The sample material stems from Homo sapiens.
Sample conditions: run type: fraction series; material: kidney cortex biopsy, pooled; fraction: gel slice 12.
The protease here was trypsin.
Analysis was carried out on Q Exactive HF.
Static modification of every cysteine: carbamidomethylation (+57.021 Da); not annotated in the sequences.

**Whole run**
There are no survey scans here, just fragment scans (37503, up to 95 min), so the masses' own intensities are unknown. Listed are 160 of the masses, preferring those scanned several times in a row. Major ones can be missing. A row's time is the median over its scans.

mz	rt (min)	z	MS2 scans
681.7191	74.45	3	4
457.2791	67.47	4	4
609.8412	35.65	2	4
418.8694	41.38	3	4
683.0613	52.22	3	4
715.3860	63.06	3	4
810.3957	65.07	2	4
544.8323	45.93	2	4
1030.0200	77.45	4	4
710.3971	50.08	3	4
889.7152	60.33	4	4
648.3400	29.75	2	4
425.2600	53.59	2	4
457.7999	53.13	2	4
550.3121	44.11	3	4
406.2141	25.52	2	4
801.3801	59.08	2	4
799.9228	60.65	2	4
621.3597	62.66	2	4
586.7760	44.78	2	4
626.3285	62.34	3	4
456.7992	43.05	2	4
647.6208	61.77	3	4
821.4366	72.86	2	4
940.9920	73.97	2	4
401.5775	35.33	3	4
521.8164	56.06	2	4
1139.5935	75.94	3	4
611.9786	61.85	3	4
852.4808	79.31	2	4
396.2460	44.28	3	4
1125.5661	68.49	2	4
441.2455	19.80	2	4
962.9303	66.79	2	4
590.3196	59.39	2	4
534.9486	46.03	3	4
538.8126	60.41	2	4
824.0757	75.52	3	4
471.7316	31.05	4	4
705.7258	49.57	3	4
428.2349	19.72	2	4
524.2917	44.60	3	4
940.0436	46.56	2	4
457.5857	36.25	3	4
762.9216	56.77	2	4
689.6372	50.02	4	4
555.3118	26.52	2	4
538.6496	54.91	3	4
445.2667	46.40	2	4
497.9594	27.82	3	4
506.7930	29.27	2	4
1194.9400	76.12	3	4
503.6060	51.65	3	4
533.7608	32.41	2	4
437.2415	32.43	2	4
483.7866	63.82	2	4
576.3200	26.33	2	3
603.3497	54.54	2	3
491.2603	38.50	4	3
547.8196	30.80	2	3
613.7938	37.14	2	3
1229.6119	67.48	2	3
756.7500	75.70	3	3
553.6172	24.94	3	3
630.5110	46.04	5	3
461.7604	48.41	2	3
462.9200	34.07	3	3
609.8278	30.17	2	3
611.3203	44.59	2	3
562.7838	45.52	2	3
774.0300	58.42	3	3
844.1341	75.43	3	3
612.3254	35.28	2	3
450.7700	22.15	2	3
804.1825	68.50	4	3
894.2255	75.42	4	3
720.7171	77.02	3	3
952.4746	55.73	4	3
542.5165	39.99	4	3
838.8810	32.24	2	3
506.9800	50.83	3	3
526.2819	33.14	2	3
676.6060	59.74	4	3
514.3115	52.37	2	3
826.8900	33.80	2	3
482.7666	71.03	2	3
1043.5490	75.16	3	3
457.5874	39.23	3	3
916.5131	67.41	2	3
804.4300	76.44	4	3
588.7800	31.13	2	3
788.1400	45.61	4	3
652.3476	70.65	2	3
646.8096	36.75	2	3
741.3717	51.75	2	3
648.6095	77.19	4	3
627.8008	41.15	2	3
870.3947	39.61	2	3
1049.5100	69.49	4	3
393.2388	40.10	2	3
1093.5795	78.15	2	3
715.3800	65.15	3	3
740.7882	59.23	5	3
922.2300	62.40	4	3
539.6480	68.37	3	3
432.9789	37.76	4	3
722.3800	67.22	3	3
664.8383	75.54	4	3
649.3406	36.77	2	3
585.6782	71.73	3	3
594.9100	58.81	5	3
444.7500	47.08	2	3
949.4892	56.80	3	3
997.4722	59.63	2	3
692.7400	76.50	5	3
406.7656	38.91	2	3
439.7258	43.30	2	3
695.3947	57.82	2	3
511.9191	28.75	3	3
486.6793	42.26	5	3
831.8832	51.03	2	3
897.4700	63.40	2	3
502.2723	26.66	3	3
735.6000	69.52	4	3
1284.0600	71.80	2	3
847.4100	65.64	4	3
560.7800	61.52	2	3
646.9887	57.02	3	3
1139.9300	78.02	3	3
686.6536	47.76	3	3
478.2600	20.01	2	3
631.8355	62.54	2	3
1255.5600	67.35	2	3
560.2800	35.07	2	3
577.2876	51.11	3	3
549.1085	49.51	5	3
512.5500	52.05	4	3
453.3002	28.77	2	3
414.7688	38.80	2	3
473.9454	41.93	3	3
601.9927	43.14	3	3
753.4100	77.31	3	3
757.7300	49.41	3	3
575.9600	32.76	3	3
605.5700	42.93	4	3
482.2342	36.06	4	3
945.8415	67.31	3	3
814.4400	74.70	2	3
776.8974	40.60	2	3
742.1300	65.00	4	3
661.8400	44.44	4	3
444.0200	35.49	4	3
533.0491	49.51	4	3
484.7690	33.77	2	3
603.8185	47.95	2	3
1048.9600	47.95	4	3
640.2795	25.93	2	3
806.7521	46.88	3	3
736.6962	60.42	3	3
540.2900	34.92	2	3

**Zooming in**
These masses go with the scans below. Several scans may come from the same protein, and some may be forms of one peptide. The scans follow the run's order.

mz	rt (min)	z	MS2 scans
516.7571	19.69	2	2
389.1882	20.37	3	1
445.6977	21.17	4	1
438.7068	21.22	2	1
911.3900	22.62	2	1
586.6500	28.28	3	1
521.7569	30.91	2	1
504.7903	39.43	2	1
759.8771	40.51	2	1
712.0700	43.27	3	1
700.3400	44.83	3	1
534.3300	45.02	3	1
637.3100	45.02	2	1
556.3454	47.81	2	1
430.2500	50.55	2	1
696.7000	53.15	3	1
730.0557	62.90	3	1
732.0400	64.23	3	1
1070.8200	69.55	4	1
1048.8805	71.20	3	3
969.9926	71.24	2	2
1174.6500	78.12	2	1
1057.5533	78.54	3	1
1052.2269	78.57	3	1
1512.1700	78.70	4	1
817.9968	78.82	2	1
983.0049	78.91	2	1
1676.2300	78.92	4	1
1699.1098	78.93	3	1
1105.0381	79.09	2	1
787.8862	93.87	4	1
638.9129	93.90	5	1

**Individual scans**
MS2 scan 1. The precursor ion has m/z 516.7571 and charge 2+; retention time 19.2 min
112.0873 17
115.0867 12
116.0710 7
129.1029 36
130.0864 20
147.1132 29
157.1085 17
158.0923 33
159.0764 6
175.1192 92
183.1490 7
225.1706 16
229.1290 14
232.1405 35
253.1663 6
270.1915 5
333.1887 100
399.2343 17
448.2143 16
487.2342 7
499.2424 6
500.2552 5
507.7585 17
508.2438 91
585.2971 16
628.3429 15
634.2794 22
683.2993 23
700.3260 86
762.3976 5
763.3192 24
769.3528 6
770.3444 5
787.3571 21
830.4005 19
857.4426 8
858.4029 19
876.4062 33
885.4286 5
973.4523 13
Potential peptides:
- RLEGEDSAR | confident
From: Phosphoenolpyruvate carboxykinase [GTP], mitochondrial (PCK2, Q16822)
What each peak is: 333.1887 y3; 175.1192 y1; 508.2438 parent-NH3 2+; 700.3260 b6; 876.4062 y8; 158.0923 y1-NH3; 763.3192 y7; 683.2993 b6-NH3; 634.2794 y6; 787.3571 b7; 830.4005 a8; 858.4029 b8; 399.2343 b3; 157.1085 y1-H2O; 112.0873 imm. R-NH3; 448.2143 y4; 585.2971 b5; 229.1290 y2-NH3; 253.1663 b2-NH3; 769.3528 b7-H2O; 159.0764 internal SA; 270.1915 b2

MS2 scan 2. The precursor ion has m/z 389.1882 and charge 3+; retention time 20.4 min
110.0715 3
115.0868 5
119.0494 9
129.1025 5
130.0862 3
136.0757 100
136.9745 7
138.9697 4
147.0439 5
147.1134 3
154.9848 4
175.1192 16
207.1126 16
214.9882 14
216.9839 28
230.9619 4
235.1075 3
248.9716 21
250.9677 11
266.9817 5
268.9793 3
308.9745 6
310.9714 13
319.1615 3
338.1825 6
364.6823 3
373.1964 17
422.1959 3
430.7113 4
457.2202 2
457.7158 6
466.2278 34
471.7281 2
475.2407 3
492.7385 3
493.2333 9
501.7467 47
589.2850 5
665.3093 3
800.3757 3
Potential peptides:
- YAADRNHYR | confident
From: Y-box-binding protein 1 (YBX1, P67809)
What each peak is: 136.0757 imm. Y; 501.7467 y8 2+; 466.2278 y7 2+; 373.1964 y5 2+; 207.1126 a2; 175.1192 y1; 493.2333 y8-NH3 2+; 338.1825 y2; 457.7158 y7-NH3 2+; 589.2850 y4; 430.7113 y6 2+; 235.1075 b2; 110.0715 imm. H; 422.1959 y6-NH3 2+; 364.6823 y5-NH3 2+; 475.2407 y3; 492.7385 y8-H2O 2+; 457.2202 y7-H2O 2+

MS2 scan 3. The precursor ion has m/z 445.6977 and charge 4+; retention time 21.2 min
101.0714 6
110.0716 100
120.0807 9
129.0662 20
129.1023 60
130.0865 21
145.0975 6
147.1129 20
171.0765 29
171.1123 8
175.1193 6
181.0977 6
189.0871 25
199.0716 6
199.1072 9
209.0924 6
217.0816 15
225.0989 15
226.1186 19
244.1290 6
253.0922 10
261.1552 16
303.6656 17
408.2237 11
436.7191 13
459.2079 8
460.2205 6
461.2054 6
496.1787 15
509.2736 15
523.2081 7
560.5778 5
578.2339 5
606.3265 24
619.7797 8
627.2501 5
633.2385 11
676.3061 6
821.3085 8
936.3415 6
Potential peptides:
- TDTSHHDQDHPTFNK | confident
From: Alpha-1-antitrypsin (SERPINA1, P01009)
What each peak is: 110.0716 imm. H; 129.1023 y1-H2O; 189.0871 a2; 606.3265 y5; 130.0865 y1-NH3; 147.1129 y1; 303.6656 y5 2+; 261.1552 y2; 496.1787 internal HDQD; 217.0816 b2; 225.0989 internal SH; 509.2736 y4; 408.2237 y3; 253.0922 internal HD; 199.1072 internal PT; 120.0807 imm. F; 171.1123 internal PT-CO; 459.2079 y11 3+; 619.7797 y10 2+; 101.0714 imm. Q; 199.0716 b2-H2O; 244.1290 y2-NH3; 181.0977 internal PT-H2O; 460.2205 internal PTFN; 627.2501 b11-H2O 2+

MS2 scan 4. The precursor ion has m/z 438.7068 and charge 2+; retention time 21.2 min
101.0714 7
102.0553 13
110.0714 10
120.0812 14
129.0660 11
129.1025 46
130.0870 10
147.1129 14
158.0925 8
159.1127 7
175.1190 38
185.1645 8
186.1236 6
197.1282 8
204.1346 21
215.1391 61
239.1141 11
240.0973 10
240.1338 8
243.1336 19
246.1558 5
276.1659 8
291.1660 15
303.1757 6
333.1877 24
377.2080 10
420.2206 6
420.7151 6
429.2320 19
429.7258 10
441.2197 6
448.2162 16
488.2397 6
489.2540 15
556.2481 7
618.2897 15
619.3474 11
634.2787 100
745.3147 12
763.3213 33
Relative to scan 1, the neutral mass is about 156.10 Da lighter. Recurring here: that scan's y1, y3, y4, y6 and y7. Moved by the same mass: scan 1's b3 to 243.1336 (b2 here).
Potential peptides:
- LEGEDSAR | confident
From: Phosphoenolpyruvate carboxykinase [GTP], mitochondrial (PCK2, Q16822)
What each peak is: 634.2787 y6; 215.1391 a2; 175.1190 y1; 763.3213 y7; 333.1877 y3; 243.1336 b2; 448.2162 y4; 102.0553 imm. E; 745.3147 y7-H2O; 158.0925 y1-NH3; 246.1558 y2

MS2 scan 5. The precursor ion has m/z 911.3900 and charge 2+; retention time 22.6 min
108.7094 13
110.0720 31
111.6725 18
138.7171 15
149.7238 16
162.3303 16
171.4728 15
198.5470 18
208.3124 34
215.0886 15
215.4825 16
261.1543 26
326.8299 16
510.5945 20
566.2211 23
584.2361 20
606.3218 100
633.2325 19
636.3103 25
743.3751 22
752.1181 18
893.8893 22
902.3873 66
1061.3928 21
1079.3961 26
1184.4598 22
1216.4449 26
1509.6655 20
Potential peptides:
- [Acetyl]-TDTSHHDQDHPTFNK | tentative
From: Alpha-1-antitrypsin (SERPINA1, P01009), if the peptide is right
What each peak is: 606.3218 y5; 902.3873 parent-H2O 2+; 110.0720 imm. H; 261.1543 y2; 1216.4449 b10; 1079.3961 b9; 566.2211 b5-H2O; 743.3751 y6; 1061.3928 b9-H2O; 584.2361 b5

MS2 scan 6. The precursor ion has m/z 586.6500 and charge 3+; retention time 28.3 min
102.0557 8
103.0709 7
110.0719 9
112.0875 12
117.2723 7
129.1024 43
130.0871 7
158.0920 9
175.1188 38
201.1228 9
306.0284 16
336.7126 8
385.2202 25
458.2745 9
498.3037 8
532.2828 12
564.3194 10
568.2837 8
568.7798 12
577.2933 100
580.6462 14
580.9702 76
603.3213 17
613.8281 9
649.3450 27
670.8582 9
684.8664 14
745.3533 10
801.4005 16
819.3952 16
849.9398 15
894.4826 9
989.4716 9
Potential peptides:
- RIVERDGLSEAAAQSR | fairly confident
From: Bifunctional coenzyme A synthase (COASY, Q13057)
What each peak is: 580.9702 parent-NH3 3+; 175.1188 y1; 649.3450 b12 2+; 385.2202 b6 2+; 603.3213 y6; 819.3952 y8; 580.6462 parent-H2O 3+; 684.8664 b13 2+; 112.0875 imm. R-NH3; 532.2828 y5; 613.8281 b11 2+; 158.0920 y1-NH3; 201.1228 internal LS; 498.3037 b4; 102.0557 imm. E

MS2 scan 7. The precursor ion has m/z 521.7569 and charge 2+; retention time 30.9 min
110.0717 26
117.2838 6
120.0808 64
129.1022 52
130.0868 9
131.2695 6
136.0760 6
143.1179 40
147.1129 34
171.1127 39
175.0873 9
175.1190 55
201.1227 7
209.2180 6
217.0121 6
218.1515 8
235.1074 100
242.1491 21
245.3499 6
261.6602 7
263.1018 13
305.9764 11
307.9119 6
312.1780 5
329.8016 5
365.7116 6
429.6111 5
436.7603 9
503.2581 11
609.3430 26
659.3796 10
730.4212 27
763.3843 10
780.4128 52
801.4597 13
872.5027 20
Potential peptides:
- DFGNSPLHR | confident
From: Polypyrimidine tract-binding protein 2 (PTBP2, Q9UKA9)
What each peak is: 235.1074 a2; 120.0808 imm. F; 175.1190 y1; 780.4128 y7; 110.0717 imm. H; 609.3430 y5; 263.1018 b2; 763.3843 y7-NH3; 261.6602 y4 2+; 312.1780 y2

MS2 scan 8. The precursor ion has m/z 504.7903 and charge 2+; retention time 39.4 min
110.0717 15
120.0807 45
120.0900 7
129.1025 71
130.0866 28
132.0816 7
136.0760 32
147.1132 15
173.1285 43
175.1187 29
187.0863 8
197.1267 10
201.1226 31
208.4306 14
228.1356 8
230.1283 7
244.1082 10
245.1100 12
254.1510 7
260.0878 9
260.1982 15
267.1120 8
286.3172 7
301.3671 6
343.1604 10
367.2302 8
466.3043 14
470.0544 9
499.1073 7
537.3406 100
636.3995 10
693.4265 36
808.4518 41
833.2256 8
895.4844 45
Potential peptides: no reliable match

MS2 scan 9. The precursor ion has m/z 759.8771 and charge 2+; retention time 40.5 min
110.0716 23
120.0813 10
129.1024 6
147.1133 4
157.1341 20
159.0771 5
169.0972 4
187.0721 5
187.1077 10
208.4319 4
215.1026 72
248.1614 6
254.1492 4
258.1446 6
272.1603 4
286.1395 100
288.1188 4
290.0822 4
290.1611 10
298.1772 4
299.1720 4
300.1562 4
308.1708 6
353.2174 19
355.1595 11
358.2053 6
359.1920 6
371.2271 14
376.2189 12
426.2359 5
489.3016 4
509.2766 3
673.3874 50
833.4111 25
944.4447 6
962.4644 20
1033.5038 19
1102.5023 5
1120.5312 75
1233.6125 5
Potential peptides:
- VDAISAECPSLQTK | confident
From: Acyl-coenzyme A synthetase ACSM5, mitochondrial (ACSM5, Q6NUN0)
What each peak is: 286.1395 b3; 1120.5312 y10; 215.1026 b2; 673.3874 y6; 833.4111 y7; 962.4644 y8; 1033.5038 y9; 376.2189 y3; 187.1077 a2; 258.1446 a3; 248.1614 y2; 358.2053 y3-H2O; 359.1920 y3-NH3; 944.4447 y8-H2O; 129.1024 y1-H2O; 426.2359 internal PSLQ; 187.0721 internal DA; 1233.6125 y11; 159.0771 internal SA; 272.1603 internal AIS; 300.1562 internal DAI; 147.1133 y1; 288.1188 internal SAE; 254.1492 internal AIS-H2O; 489.3016 y4; 290.0822 internal EC; 298.1772 internal PSL

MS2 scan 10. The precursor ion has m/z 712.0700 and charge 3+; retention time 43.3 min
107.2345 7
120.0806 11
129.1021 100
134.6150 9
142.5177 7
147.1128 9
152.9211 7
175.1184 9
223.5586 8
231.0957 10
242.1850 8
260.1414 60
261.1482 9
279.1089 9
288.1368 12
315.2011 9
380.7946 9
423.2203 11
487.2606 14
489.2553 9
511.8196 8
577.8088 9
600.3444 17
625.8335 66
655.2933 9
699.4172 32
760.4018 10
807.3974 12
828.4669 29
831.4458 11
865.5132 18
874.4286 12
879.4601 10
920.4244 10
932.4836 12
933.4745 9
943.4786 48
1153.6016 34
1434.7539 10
Potential peptides: unknown

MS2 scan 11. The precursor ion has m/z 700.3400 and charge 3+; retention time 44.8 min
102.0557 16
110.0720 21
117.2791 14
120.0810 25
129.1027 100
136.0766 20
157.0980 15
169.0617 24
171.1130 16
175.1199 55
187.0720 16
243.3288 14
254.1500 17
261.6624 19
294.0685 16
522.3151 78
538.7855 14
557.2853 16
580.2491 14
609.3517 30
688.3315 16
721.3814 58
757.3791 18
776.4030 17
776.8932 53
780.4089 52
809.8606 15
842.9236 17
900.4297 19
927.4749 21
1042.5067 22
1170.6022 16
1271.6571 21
Relative to scan 7, the neutral mass is about 1056.50 Da heavier. Recurring here: scan 7's y1, y4 2+, y5 and y7.
Potential peptides:
- EGLDDQGLTKDFGNSPLHR | fairly confident
From: Polypyrimidine tract-binding protein 2 (PTBP2, Q9UKA9)
What each peak is: 522.3151 y4; 721.3814 y13 2+; 175.1199 y1; 776.8932 y14-NH3 2+; 780.4089 y7; 609.3517 y5; 120.0810 imm. F; 169.0617 b2-H2O; 1042.5067 y9; 927.4749 y8; 1271.6571 y11; 110.0720 imm. H; 261.6624 y4 2+; 900.4297 y16 2+; 776.4030 y14-H2O 2+; 842.9236 y15 2+; 187.0720 b2; 102.0557 a1; 171.1130 internal GL; 1170.6022 y10

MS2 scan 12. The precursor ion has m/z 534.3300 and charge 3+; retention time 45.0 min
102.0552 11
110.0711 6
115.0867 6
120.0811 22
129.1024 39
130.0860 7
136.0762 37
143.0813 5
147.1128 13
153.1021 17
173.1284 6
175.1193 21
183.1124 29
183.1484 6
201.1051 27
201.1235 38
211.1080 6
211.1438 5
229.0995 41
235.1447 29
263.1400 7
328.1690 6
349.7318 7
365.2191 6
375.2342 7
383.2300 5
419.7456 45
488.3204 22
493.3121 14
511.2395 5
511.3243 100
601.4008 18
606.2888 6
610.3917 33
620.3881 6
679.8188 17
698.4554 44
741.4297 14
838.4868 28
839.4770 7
Potential peptides:
- YVVKDGKLPLLLSR | confident
From: Cytosolic purine 5'-nucleotidase (NT5C2, P49902)
What each peak is: 698.4554 y6; 136.0762 imm. Y; 235.1447 a2; 488.3204 y4; 175.1193 y1; 601.4008 y5; 349.7318 y6 2+; 263.1400 b2; 375.2342 y3; 620.3881 y11 2+

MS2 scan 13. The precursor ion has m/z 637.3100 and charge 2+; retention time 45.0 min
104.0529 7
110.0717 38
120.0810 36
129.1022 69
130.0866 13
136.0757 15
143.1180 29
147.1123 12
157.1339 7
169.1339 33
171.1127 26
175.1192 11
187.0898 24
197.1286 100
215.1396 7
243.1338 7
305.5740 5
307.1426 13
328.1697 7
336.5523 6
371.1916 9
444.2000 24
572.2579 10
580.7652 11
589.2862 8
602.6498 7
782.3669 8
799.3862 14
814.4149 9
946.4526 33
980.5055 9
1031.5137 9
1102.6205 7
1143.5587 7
Potential peptides:
- [Delta:H(2)C(2)]-LGMFNIQHCK | leaning
From: Alpha-1-antitrypsin (SERPINA1, P01009), if the peptide is right
What each peak is: 197.1286 b2; 129.1022 y1-H2O; 110.0717 imm. H; 120.0810 imm. F; 169.1339 a2; 946.4526 y7; 444.2000 y3; 799.3862 y6; 307.1426 y2; 130.0866 y1-NH3; 147.1123 y1; 572.2579 y4; 782.3669 y6-NH3; 589.2862 b5; 104.0529 imm. M; 328.1697 b3

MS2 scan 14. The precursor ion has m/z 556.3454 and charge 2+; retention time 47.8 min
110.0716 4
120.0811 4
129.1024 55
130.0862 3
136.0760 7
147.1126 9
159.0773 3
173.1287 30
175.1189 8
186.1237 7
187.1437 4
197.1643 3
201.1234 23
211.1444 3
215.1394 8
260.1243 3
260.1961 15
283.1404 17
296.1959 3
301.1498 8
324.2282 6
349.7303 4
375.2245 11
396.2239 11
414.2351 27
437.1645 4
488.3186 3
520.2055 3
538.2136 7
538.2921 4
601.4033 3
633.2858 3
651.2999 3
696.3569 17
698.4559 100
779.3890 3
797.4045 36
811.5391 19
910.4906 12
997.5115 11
Relative to scan 12, the neutral mass is about 489.29 Da lighter. The peaks in common include scan 12's y1, y4, y5, y6 and y6 2+.
Potential peptides:
- DGKLPLLLSR | confident
From: Cytosolic purine 5'-nucleotidase (NT5C2, P49902)
What each peak is: 698.4559 y6; 414.2351 b4; 811.5391 y7; 283.1404 b3-H2O; 396.2239 b4-H2O; 301.1498 b3; 175.1189 y1; 324.2282 internal LPL; 349.7303 y6 2+; 601.4033 y5; 488.3186 y4
Probable second peptide in the scan: LSITGTYDLK, 2+, precursor 555.81. Ions: 147.1126 y1; 201.1234 b2; 260.1961 y2; 375.2245 y3; 696.3569 y6; 797.4045 y7; 910.4906 y8

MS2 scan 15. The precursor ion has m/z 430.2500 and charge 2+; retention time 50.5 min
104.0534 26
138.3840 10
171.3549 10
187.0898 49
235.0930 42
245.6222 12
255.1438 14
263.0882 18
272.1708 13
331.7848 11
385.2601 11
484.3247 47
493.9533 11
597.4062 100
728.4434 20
Potential peptides:
- MMLVLPR | confident
From: Acyl-coenzyme A synthetase ACSM5, mitochondrial (ACSM5, Q6NUN0)
What each peak is: 597.4062 y5; 484.3247 y4; 235.0930 a2; 104.0534 imm. M; 728.4434 y6; 263.0882 b2; 255.1438 y2-NH3; 272.1708 y2; 385.2601 y3

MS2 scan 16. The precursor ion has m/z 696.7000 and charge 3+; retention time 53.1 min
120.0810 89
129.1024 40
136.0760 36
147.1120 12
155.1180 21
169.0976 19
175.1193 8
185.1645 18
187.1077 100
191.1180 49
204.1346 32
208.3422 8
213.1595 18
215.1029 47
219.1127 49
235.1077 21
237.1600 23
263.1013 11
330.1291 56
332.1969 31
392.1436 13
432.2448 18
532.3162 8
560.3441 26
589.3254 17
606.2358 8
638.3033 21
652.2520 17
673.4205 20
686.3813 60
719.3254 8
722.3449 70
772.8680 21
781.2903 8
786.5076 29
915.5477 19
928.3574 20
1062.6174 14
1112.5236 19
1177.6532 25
Potential peptides:
- AFIVLTPAYSSHDPEALTR | confident
From: Acyl-coenzyme A synthetase ACSM5, mitochondrial (ACSM5, Q6NUN0)
What each peak is: 120.0810 imm. F; 722.3449 y13 2+; 686.3813 y6; 191.1180 a2; 219.1127 b2; 136.0760 imm. Y; 332.1969 b3; 772.8680 y14 2+; 235.1077 internal AY; 638.3033 y11 2+; 1112.5236 y10; 169.0976 internal PA; 213.1595 internal IV; 185.1645 internal IV-CO; 589.3254 y5; 175.1193 y1
Probable second peptide in the scan: DVDFELIKVEGK, 2+, precursor 696.38. Ions: 147.1120 y1; 204.1346 y2; 215.1029 b2; 330.1291 b3; 432.2448 y4; 606.2358 b5; 673.4205 y6; 719.3254 b6; 786.5076 y7; 915.5477 y8; 1062.6174 y9

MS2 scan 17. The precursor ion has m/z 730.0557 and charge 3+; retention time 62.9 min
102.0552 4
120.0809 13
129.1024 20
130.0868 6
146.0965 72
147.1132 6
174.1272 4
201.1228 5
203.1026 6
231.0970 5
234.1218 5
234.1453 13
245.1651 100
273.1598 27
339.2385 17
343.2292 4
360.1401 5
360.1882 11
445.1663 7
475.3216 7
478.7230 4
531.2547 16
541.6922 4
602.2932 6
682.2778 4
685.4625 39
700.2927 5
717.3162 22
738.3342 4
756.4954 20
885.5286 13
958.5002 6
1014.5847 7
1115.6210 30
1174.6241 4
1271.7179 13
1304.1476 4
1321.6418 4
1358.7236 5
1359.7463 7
Potential peptides:
- [Delta:H(2)C(2)]-VFSNGADLSGVTEEAPLKLSK | fairly confident
From: Alpha-1-antitrypsin (SERPINA1, P01009)
What each peak is: 245.1651 a2; 685.4625 y6; 1115.6210 y10; 273.1598 b2; 717.3162 b7; 129.1024 y1-H2O; 756.4954 y7; 339.2385 internal PLK; 531.2547 b5; 234.1453 y2; 885.5286 y8; 1271.7179 y12; 120.0809 imm. F; 360.1882 b3; 475.3216 y4; 1014.5847 y9; 147.1132 y1; 958.5002 y19 2+; 602.2932 b6; 203.1026 internal TE-CO; 130.0868 y1-NH3; 700.2927 b7-NH3; 201.1228 internal LS; 360.1401 internal TEE; 231.0970 internal TE; 343.2292 y6 2+; 102.0552 imm. E

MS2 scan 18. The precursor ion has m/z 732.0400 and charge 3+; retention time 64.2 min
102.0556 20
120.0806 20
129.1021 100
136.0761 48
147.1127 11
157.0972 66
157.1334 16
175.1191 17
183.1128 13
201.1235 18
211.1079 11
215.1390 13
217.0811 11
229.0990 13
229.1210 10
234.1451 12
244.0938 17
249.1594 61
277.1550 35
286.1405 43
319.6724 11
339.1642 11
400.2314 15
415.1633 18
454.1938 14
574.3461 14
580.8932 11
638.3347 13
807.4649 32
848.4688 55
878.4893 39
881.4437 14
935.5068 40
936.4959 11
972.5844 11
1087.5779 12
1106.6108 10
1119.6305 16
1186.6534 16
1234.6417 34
Potential peptides:
- GVEFPMADLDALSPIHTPQR | confident
From: TOM1-like protein 2 (TOM1L2, Q6ZVM7)
What each peak is: 129.1021 a2; 157.0972 b2; 848.4688 y7; 286.1405 b3; 935.5068 y8; 1234.6417 y11; 102.0556 imm. E; 120.0806 imm. F; 201.1235 internal LS; 415.1633 internal PMAD; 175.1191 y1; 1119.6305 y10; 400.2314 y3; 881.4437 y16 2+; 183.1128 internal LS-H2O; 638.3347 y5; 229.0990 internal PM; 319.6724 y5 2+

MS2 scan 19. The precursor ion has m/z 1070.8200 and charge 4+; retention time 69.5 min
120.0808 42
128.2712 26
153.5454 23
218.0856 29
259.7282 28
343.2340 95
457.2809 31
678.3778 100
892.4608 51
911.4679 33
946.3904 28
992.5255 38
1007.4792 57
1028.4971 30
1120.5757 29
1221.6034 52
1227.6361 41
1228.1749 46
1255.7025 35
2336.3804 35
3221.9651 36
Potential peptides:
- TKSTFLPPLPTSVQNLAHPPEVVLTDFQTLDGSQYNPVK isolated at M+1 | doubtful
- TKSTFLPPLPTSVQN[Deamidated]LAHPPEVVLTDFQTLDGSQYNPVK | doubtful
- TKSTFLPPLPTSVQ[Deamidated]NLAHPPEVVLTDFQTLDGSQYNPVK | doubtful
From: Bifunctional coenzyme A synthase (COASY, Q13057), if the peptide is right
What each peak is under the best match: 678.3778 b6; 343.2340 y3; 1007.4792 y9; 1221.6034 y11; 892.4608 y8; 120.0808 imm. F; 457.2809 y4; 1120.5757 y10

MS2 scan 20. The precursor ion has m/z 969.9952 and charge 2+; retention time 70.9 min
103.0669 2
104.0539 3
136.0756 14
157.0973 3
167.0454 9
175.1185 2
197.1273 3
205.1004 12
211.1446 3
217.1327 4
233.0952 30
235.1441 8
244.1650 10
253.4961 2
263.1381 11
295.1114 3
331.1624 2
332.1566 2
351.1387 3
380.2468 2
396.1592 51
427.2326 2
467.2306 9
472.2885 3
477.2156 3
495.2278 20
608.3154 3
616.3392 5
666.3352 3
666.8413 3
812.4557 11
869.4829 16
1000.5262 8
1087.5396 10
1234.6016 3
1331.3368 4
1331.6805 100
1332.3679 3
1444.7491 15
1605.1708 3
Potential peptides:
- TMYVLPFSMGPVGSPLSR | confident
From: Phosphoenolpyruvate carboxykinase [GTP], mitochondrial (PCK2, Q16822)
What each peak is: 1331.6805 y13; 396.1592 b3; 233.0952 b2; 495.2278 b4; 869.4829 y9; 1444.7491 y14; 136.0756 imm. Y; 205.1004 a2; 812.4557 y8; 263.1381 internal YV; 1087.5396 y11; 467.2306 a4; 1000.5262 y10; 235.1441 internal YV-CO; 616.3392 y6; 608.3154 b5; 472.2885 y4; 1234.6016 y12; 211.1446 internal LP; 295.1114 internal MY; 666.8413 y13 2+ isotope; 197.1273 internal PV; 477.2156 b4-H2O; 104.0539 imm. M; 157.0973 internal VG; 666.3352 y13 2+; 175.1185 y1

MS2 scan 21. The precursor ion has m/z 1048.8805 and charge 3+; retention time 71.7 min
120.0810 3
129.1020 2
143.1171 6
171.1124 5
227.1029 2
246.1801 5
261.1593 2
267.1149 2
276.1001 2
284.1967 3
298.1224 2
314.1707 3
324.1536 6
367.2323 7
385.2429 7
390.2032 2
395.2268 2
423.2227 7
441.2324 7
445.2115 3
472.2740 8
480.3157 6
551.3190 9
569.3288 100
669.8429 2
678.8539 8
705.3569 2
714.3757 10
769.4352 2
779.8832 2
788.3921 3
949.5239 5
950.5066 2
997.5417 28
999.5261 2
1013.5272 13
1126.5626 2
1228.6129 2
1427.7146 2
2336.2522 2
Potential peptides:
- AVLTIDEKGTEAAGAMFLEAIPM[Oxidation]SIPPEVK | leaning
- AVLTIDEKGTEAAGAM[Oxidation]FLEAIPMSIPPEVK | doubtful
From: Alpha-1-antitrypsin (SERPINA1, P01009)
What each peak is under the best match: 569.3288 y5; 1013.5272 y9; 714.3757 b15 2+; 551.3190 y5-H2O; 472.2740 y4; 678.8539 b14 2+; 385.2429 b4; 423.2227 internal PPEV; 367.2323 b4-H2O; 324.1536 internal PPE; 143.1171 a2; 480.3157 b5-H2O; 246.1801 y2; 171.1124 b2; 314.1707 internal LEA; 284.1967 b3; 120.0810 imm. F; 445.2115 internal IPM[Oxidation]S; 395.2268 internal SIPP; 261.1593 internal FL; 669.8429 b14-H2O 2+; 129.1020 y1-H2O; 705.3569 b15-H2O 2+; 779.8832 b16 2+; 1427.7146 b15; 769.4352 y7; 390.2032 internal FLE; 227.1029 internal PE

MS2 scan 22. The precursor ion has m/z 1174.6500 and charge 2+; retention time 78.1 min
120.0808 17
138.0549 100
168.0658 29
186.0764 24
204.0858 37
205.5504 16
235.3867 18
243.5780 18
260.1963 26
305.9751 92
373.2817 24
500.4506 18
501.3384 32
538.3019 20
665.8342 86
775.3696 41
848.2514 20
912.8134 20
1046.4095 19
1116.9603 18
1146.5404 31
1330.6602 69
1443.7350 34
Potential peptides:
- FRLENDLEELALYQIQLLK | fairly confident
From: Bifunctional coenzyme A synthase (COASY, Q13057)
What each peak is: 665.8342 b11 2+; 1330.6602 b11; 775.3696 b6; 1443.7350 b12; 501.3384 y4; 1146.5404 b9; 260.1963 y2; 373.2817 y3; 120.0808 imm. F

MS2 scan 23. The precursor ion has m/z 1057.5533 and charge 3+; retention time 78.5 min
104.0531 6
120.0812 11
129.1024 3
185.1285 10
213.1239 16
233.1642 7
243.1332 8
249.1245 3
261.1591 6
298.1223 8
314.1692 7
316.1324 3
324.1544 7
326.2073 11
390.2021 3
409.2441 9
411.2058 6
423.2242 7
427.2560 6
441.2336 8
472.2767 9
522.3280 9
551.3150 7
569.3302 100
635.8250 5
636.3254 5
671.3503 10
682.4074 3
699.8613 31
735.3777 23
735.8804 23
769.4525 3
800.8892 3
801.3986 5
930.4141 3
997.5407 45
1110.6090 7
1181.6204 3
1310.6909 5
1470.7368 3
Potential peptides:
- [Acetyl]-AVLTIDEKGTEAAGAMFLEAIPMSIPPEVK | fairly confident
From: Alpha-1-antitrypsin (SERPINA1, P01009)
What each peak is: 569.3302 y5; 997.5407 y9; 699.8613 b14 2+; 735.8804 b15 2+ isotope; 735.3777 b15 2+; 213.1239 b2; 120.0812 imm. F; 326.2073 b3; 185.1285 a2; 671.3503 b13 2+; 472.2767 y4; 409.2441 b4-H2O; 522.3280 b5-H2O; 298.1223 internal PMS-H2O; 243.1332 internal LE; 551.3150 y5-H2O; 233.1642 internal FL-CO; 314.1692 internal LEA; 324.1544 internal PPE; 423.2242 internal PPEV; 1110.6090 y10; 427.2560 b4; 261.1591 internal FL; 104.0531 imm. M; 636.3254 b12 2+ isotope; 635.8250 b12 2+; 1310.6909 y12; 800.8892 b16 2+; 1470.7368 y28-H2O 2+; 390.2021 internal FLE; 1181.6204 b11-H2O; 769.4525 y7; 682.4074 y6; 316.1324 internal PMS; 129.1024 y1-H2O

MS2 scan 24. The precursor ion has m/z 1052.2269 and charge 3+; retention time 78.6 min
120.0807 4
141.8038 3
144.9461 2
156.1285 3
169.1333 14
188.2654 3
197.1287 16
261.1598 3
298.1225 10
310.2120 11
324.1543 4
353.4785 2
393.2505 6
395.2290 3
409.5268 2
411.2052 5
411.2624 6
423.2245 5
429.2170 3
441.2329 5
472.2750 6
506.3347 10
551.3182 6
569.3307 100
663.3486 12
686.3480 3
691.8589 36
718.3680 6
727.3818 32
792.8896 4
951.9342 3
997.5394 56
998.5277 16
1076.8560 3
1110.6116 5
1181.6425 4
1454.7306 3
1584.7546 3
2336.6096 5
Potential peptides:
- [Delta:H(2)C(2)]-AVLTIDEKGTEAAGAMFLEAIPMSIPPEVK | tentative
From: Alpha-1-antitrypsin (SERPINA1, P01009), if the peptide is right
What each peak is: 569.3307 y5; 997.5394 y9; 691.8589 b14 2+; 727.3818 b15 2+; 197.1287 b2; 169.1333 a2; 663.3486 b13 2+; 310.2120 b3; 506.3347 b5-H2O; 551.3182 y5-H2O; 411.2624 b4; 393.2505 b4-H2O; 472.2750 y4; 718.3680 b15-H2O 2+; 423.2245 internal PPEV; 1110.6116 y10; 324.1543 internal PPE; 120.0807 imm. F; 1181.6425 y11; 792.8896 b16 2+; 429.2170 internal IPMS; 261.1598 internal FL; 395.2290 internal SIPP

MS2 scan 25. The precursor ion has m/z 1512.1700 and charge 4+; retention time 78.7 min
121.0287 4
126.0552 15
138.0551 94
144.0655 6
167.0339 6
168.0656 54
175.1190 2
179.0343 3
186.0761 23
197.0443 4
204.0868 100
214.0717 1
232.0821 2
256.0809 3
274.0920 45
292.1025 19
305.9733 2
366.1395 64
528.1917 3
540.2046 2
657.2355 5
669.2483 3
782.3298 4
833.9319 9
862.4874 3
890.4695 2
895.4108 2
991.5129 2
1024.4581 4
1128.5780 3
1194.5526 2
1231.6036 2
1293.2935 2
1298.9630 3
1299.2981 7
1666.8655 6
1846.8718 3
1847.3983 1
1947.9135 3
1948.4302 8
Potential peptides: no confident match

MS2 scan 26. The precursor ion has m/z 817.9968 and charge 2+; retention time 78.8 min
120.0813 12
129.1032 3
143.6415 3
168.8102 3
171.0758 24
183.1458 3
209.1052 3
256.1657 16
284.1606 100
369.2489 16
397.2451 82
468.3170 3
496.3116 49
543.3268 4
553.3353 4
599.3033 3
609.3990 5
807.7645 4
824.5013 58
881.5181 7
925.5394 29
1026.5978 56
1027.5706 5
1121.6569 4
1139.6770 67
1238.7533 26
Potential peptides:
- [Delta:H(2)C(2)]-SGLLVLTTPLASLAPR | fairly confident
From: Bifunctional coenzyme A synthase (COASY, Q13057)
What each peak is: 284.1606 b3; 397.2451 b4; 1139.6770 y11; 824.5013 y8; 1026.5978 y10; 496.3116 b5; 925.5394 y9; 1238.7533 y12; 171.0758 b2; 369.2489 a4; 256.1657 a3; 609.3990 b6; 543.3268 y5; 1121.6569 y11-H2O; 553.3353 internal PLASLA; 468.3170 a5

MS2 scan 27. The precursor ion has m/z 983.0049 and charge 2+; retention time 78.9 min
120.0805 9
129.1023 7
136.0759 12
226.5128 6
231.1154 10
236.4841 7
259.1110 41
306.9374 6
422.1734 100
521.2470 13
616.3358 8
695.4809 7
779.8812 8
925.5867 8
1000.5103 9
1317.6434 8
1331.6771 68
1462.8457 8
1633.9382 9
Potential peptides:
- [Delta:H(2)C(2)]-TMYVLPFSMGPVGSPLSR | doubtful
From: Phosphoenolpyruvate carboxykinase [GTP], mitochondrial (PCK2, Q16822), if the peptide is right
What each peak is: 422.1734 b3; 1331.6771 y13; 259.1110 b2; 521.2470 b4; 136.0759 imm. Y; 231.1154 a2; 120.0805 imm. F; 1000.5103 y10; 616.3358 y6

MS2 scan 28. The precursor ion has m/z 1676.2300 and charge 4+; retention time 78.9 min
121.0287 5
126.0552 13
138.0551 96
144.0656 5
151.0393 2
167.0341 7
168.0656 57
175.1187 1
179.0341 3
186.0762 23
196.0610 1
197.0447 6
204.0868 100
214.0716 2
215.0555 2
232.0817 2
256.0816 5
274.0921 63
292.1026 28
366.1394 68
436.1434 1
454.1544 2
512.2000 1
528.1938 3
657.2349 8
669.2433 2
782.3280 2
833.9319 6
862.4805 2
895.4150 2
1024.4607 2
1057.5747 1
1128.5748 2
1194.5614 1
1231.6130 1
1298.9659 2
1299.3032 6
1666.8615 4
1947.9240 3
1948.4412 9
Potential peptides: unknown

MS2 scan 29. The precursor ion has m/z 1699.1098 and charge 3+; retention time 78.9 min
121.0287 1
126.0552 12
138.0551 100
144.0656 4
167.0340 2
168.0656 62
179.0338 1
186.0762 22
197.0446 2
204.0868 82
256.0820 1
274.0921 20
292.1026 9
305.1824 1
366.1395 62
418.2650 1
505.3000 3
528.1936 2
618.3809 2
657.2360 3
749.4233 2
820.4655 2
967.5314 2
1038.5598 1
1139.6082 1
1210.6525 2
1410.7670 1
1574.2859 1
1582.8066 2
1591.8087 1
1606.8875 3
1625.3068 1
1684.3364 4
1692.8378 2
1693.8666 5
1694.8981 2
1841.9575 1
Potential peptides: unassigned

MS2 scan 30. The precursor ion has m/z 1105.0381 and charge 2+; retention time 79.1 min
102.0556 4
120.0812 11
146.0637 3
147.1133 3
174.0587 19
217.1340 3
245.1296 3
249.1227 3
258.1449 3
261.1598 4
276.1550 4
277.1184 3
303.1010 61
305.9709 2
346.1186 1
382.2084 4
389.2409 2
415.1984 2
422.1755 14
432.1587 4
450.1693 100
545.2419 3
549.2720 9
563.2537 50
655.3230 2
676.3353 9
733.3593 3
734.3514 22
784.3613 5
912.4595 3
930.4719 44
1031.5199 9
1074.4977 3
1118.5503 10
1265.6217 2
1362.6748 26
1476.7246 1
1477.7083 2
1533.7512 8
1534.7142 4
Potential peptides:
- [Acetyl]-MEFLLGNPFSTPVGQCLEK | confident
From: TOM1-like protein 2 (TOM1L2, Q6ZVM7)
What each peak is: 450.1693 b3; 303.1010 b2; 563.2537 b4; 930.4719 y8; 1362.6748 y12; 734.3514 y6; 174.0587 b1; 422.1755 a3; 120.0812 imm. F; 1118.5503 y10; 676.3353 b5; 549.2720 y4; 1031.5199 y9; 1533.7512 y14; 432.1587 b3-H2O; 382.2084 internal LGNP; 102.0556 imm. E; 261.1598 internal FL; 276.1550 y2; 545.2419 b4-H2O; 147.1133 y1; 258.1449 y2-H2O; 277.1184 internal EF; 1074.4977 b9-NH3; 249.1227 internal EF-CO; 733.3593 b6; 912.4595 y8-H2O; 245.1296 internal PF; 217.1340 internal PF-CO; 146.0637 a1; 1265.6217 y11; 389.2409 y3; 655.3230 internal PVGQCL; 1476.7246 y13; 346.1186 internal GQC

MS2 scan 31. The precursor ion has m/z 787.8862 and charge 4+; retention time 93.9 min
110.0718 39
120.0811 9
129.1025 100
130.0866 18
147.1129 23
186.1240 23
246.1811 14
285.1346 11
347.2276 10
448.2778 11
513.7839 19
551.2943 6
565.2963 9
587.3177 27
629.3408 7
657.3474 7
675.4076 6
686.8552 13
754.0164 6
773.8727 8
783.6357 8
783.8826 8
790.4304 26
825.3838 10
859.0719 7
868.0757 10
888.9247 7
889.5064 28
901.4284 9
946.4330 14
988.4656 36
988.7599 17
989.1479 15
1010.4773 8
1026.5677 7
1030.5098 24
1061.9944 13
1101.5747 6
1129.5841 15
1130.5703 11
Potential peptides:
- GKWERPFEVKDTEEEDFHVDQVTTVK | confident
From: Alpha-1-antitrypsin (SERPINA1, P01009)
What each peak is: 129.1025 y1-H2O; 110.0718 imm. H; 988.4656 b16 2+; 889.5064 y8; 587.3177 y10 2+; 790.4304 y7; 1030.5098 b8; 147.1129 y1; 186.1240 b2; 513.7839 y9 2+; 130.0866 y1-NH3; 1129.5841 b9; 946.4330 y16 2+; 246.1811 y2; 1061.9944 b17 2+; 686.8552 b11 2+; 448.2778 y4; 285.1346 internal FH; 825.3838 b20 3+; 347.2276 y3; 868.0757 b21 3+; 565.2963 b9 2+; 120.0811 imm. F; 783.6357 parent-NH3 4+; 773.8727 y13 2+; 783.8826 parent-NH3 4+ isotope; 1010.4773 y17 2+; 888.9247 y15 2+; 1026.5677 y9; 629.3408 b10 2+; 657.3474 b5; 675.4076 y6; 754.0164 b18 3+

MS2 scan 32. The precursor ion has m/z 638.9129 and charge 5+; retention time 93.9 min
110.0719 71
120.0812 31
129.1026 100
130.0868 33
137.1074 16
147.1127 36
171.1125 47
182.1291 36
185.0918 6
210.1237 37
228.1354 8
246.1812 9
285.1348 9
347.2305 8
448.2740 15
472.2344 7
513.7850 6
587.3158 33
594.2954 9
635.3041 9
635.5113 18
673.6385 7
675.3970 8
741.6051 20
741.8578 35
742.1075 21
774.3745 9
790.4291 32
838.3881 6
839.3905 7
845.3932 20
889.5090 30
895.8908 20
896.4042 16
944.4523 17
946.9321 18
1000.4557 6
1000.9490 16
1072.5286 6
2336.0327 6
Relative to scan 31, this peptide measures about 42.01 Da heavier. The peaks in common include scan 31's y2, y3, y4, y6, y7, y8, y9 2+ and y10 2+. Shifted by that mass, divided by the ion's charge: that scan's b2 to 228.1354, b8 to 1072.5286, b20 3+ to 839.3905.
Potential peptides:
- [Acetyl]-GKWERPFEVKDTEEEDFHVDQVTTVK | fairly confident
From: Alpha-1-antitrypsin (SERPINA1, P01009)
What each peak is: 129.1026 y1-H2O; 110.0719 imm. H; 210.1237 b2-H2O; 147.1127 y1; 587.3158 y10 2+; 130.0868 y1-NH3; 790.4291 y7; 120.0812 imm. F; 889.5090 y8; 635.5113 parent-NH3 5+; 1000.9490 b16-NH3 2+; 448.2740 y4; 635.3041 parent-H2O 5+; 285.1348 internal FH; 246.1812 y2; 675.3970 y6; 347.2305 y3; 228.1354 b2; 839.3905 b20 3+; 472.2344 b7 2+; 1000.4557 b16-H2O 2+; 1072.5286 b8; 838.3881 y14 2+; 513.7850 y9 2+

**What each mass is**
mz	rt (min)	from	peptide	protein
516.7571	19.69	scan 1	RLEGEDSAR	PCK2
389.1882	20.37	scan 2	YAADRNHYR	YBX1
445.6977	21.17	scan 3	TDTSHHDQDHPTFNK	SERPINA1
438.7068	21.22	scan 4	LEGEDSAR	PCK2
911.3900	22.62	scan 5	[Acetyl]-TDTSHHDQDHPTFNK (only a guess)	SERPINA1, if the peptide is right
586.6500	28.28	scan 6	RIVERDGLSEAAAQSR	COASY
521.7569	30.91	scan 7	DFGNSPLHR	PTBP2
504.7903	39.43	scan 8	not assigned	-
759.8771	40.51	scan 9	VDAISAECPSLQTK	ACSM5
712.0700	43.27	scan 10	not assigned	-
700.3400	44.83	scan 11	EGLDDQGLTKDFGNSPLHR	PTBP2
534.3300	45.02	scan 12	YVVKDGKLPLLLSR	NT5C2
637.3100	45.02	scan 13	[Delta:H(2)C(2)]-LGMFNIQHCK (uncertain)	SERPINA1, if the peptide is right
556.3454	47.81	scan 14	DGKLPLLLSR	NT5C2
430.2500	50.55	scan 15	MMLVLPR	ACSM5
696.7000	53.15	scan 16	AFIVLTPAYSSHDPEALTR	ACSM5
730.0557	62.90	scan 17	[Delta:H(2)C(2)]-VFSNGADLSGVTEEAPLKLSK	SERPINA1
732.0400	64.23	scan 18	GVEFPMADLDALSPIHTPQR	TOM1L2
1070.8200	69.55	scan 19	TKSTFLPPLPTSVQNLAHPPEVVLTDFQTLDGSQYNPVK isolated at M+1 (only a guess)	COASY, if the peptide is right
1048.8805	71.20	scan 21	AVLTIDEKGTEAAGAMFLEAIPM[Oxidation]SIPPEVK (site uncertain)	SERPINA1
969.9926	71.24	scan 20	TMYVLPFSMGPVGSPLSR	PCK2
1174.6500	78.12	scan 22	FRLENDLEELALYQIQLLK	COASY
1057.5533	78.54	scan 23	[Acetyl]-AVLTIDEKGTEAAGAMFLEAIPMSIPPEVK	SERPINA1
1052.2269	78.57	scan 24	[Delta:H(2)C(2)]-AVLTIDEKGTEAAGAMFLEAIPMSIPPEVK (only a guess)	SERPINA1, if the peptide is right
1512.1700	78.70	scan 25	not assigned	-
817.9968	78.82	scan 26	[Delta:H(2)C(2)]-SGLLVLTTPLASLAPR	COASY
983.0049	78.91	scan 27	[Delta:H(2)C(2)]-TMYVLPFSMGPVGSPLSR (only a guess)	PCK2, if the peptide is right
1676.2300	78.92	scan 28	not assigned	-
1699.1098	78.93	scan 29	not assigned	-
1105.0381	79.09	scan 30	[Acetyl]-MEFLLGNPFSTPVGQCLEK	TOM1L2
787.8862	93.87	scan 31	GKWERPFEVKDTEEEDFHVDQVTTVK	SERPINA1
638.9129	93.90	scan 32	[Acetyl]-GKWERPFEVKDTEEEDFHVDQVTTVK	SERPINA1

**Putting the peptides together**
- Scans 1, 4 and 20: 3 peptides of Phosphoenolpyruvate carboxykinase [GTP], mitochondrial (PCK2, Q16822). These scans cover residues 156-173 and 561-569 of its 640 residues. Scan 27 may belong here too.
- Scans 3, 17, 21, 23, 31 and 32: 4 peptides of Alpha-1-antitrypsin (SERPINA1, P01009). These scans cover residues 35-49, 216-241, 335-355 and 360-389 of its 418 residues. Scans 5, 13 and 24 may belong here too.
- Scans 6, 22 and 26: 3 peptides of Bifunctional coenzyme A synthase (COASY, Q13057). These scans cover residues 6-21, 301-319 and 499-514 of its 564 residues. Scan 19 may belong here too.
- Scans 7 and 11: 2 peptides of Polypyrimidine tract-binding protein 2 (PTBP2, Q9UKA9). These scans cover residues 420-438 of its 531 residues.
- Scans 9, 15 and 16: 3 peptides of Acyl-coenzyme A synthetase ACSM5, mitochondrial (ACSM5, Q6NUN0). These scans cover residues 118-124, 176-189 and 516-534 of its 579 residues.
- Scans 12 and 14: 2 peptides of Cytosolic purine 5'-nucleotidase (NT5C2, P49902). These scans cover residues 225-238 of its 561 residues.
- Scans 18 and 30: 2 peptides of TOM1-like protein 2 (TOM1L2, Q6ZVM7). These scans cover residues 1-19 and 148-167 of its 507 residues.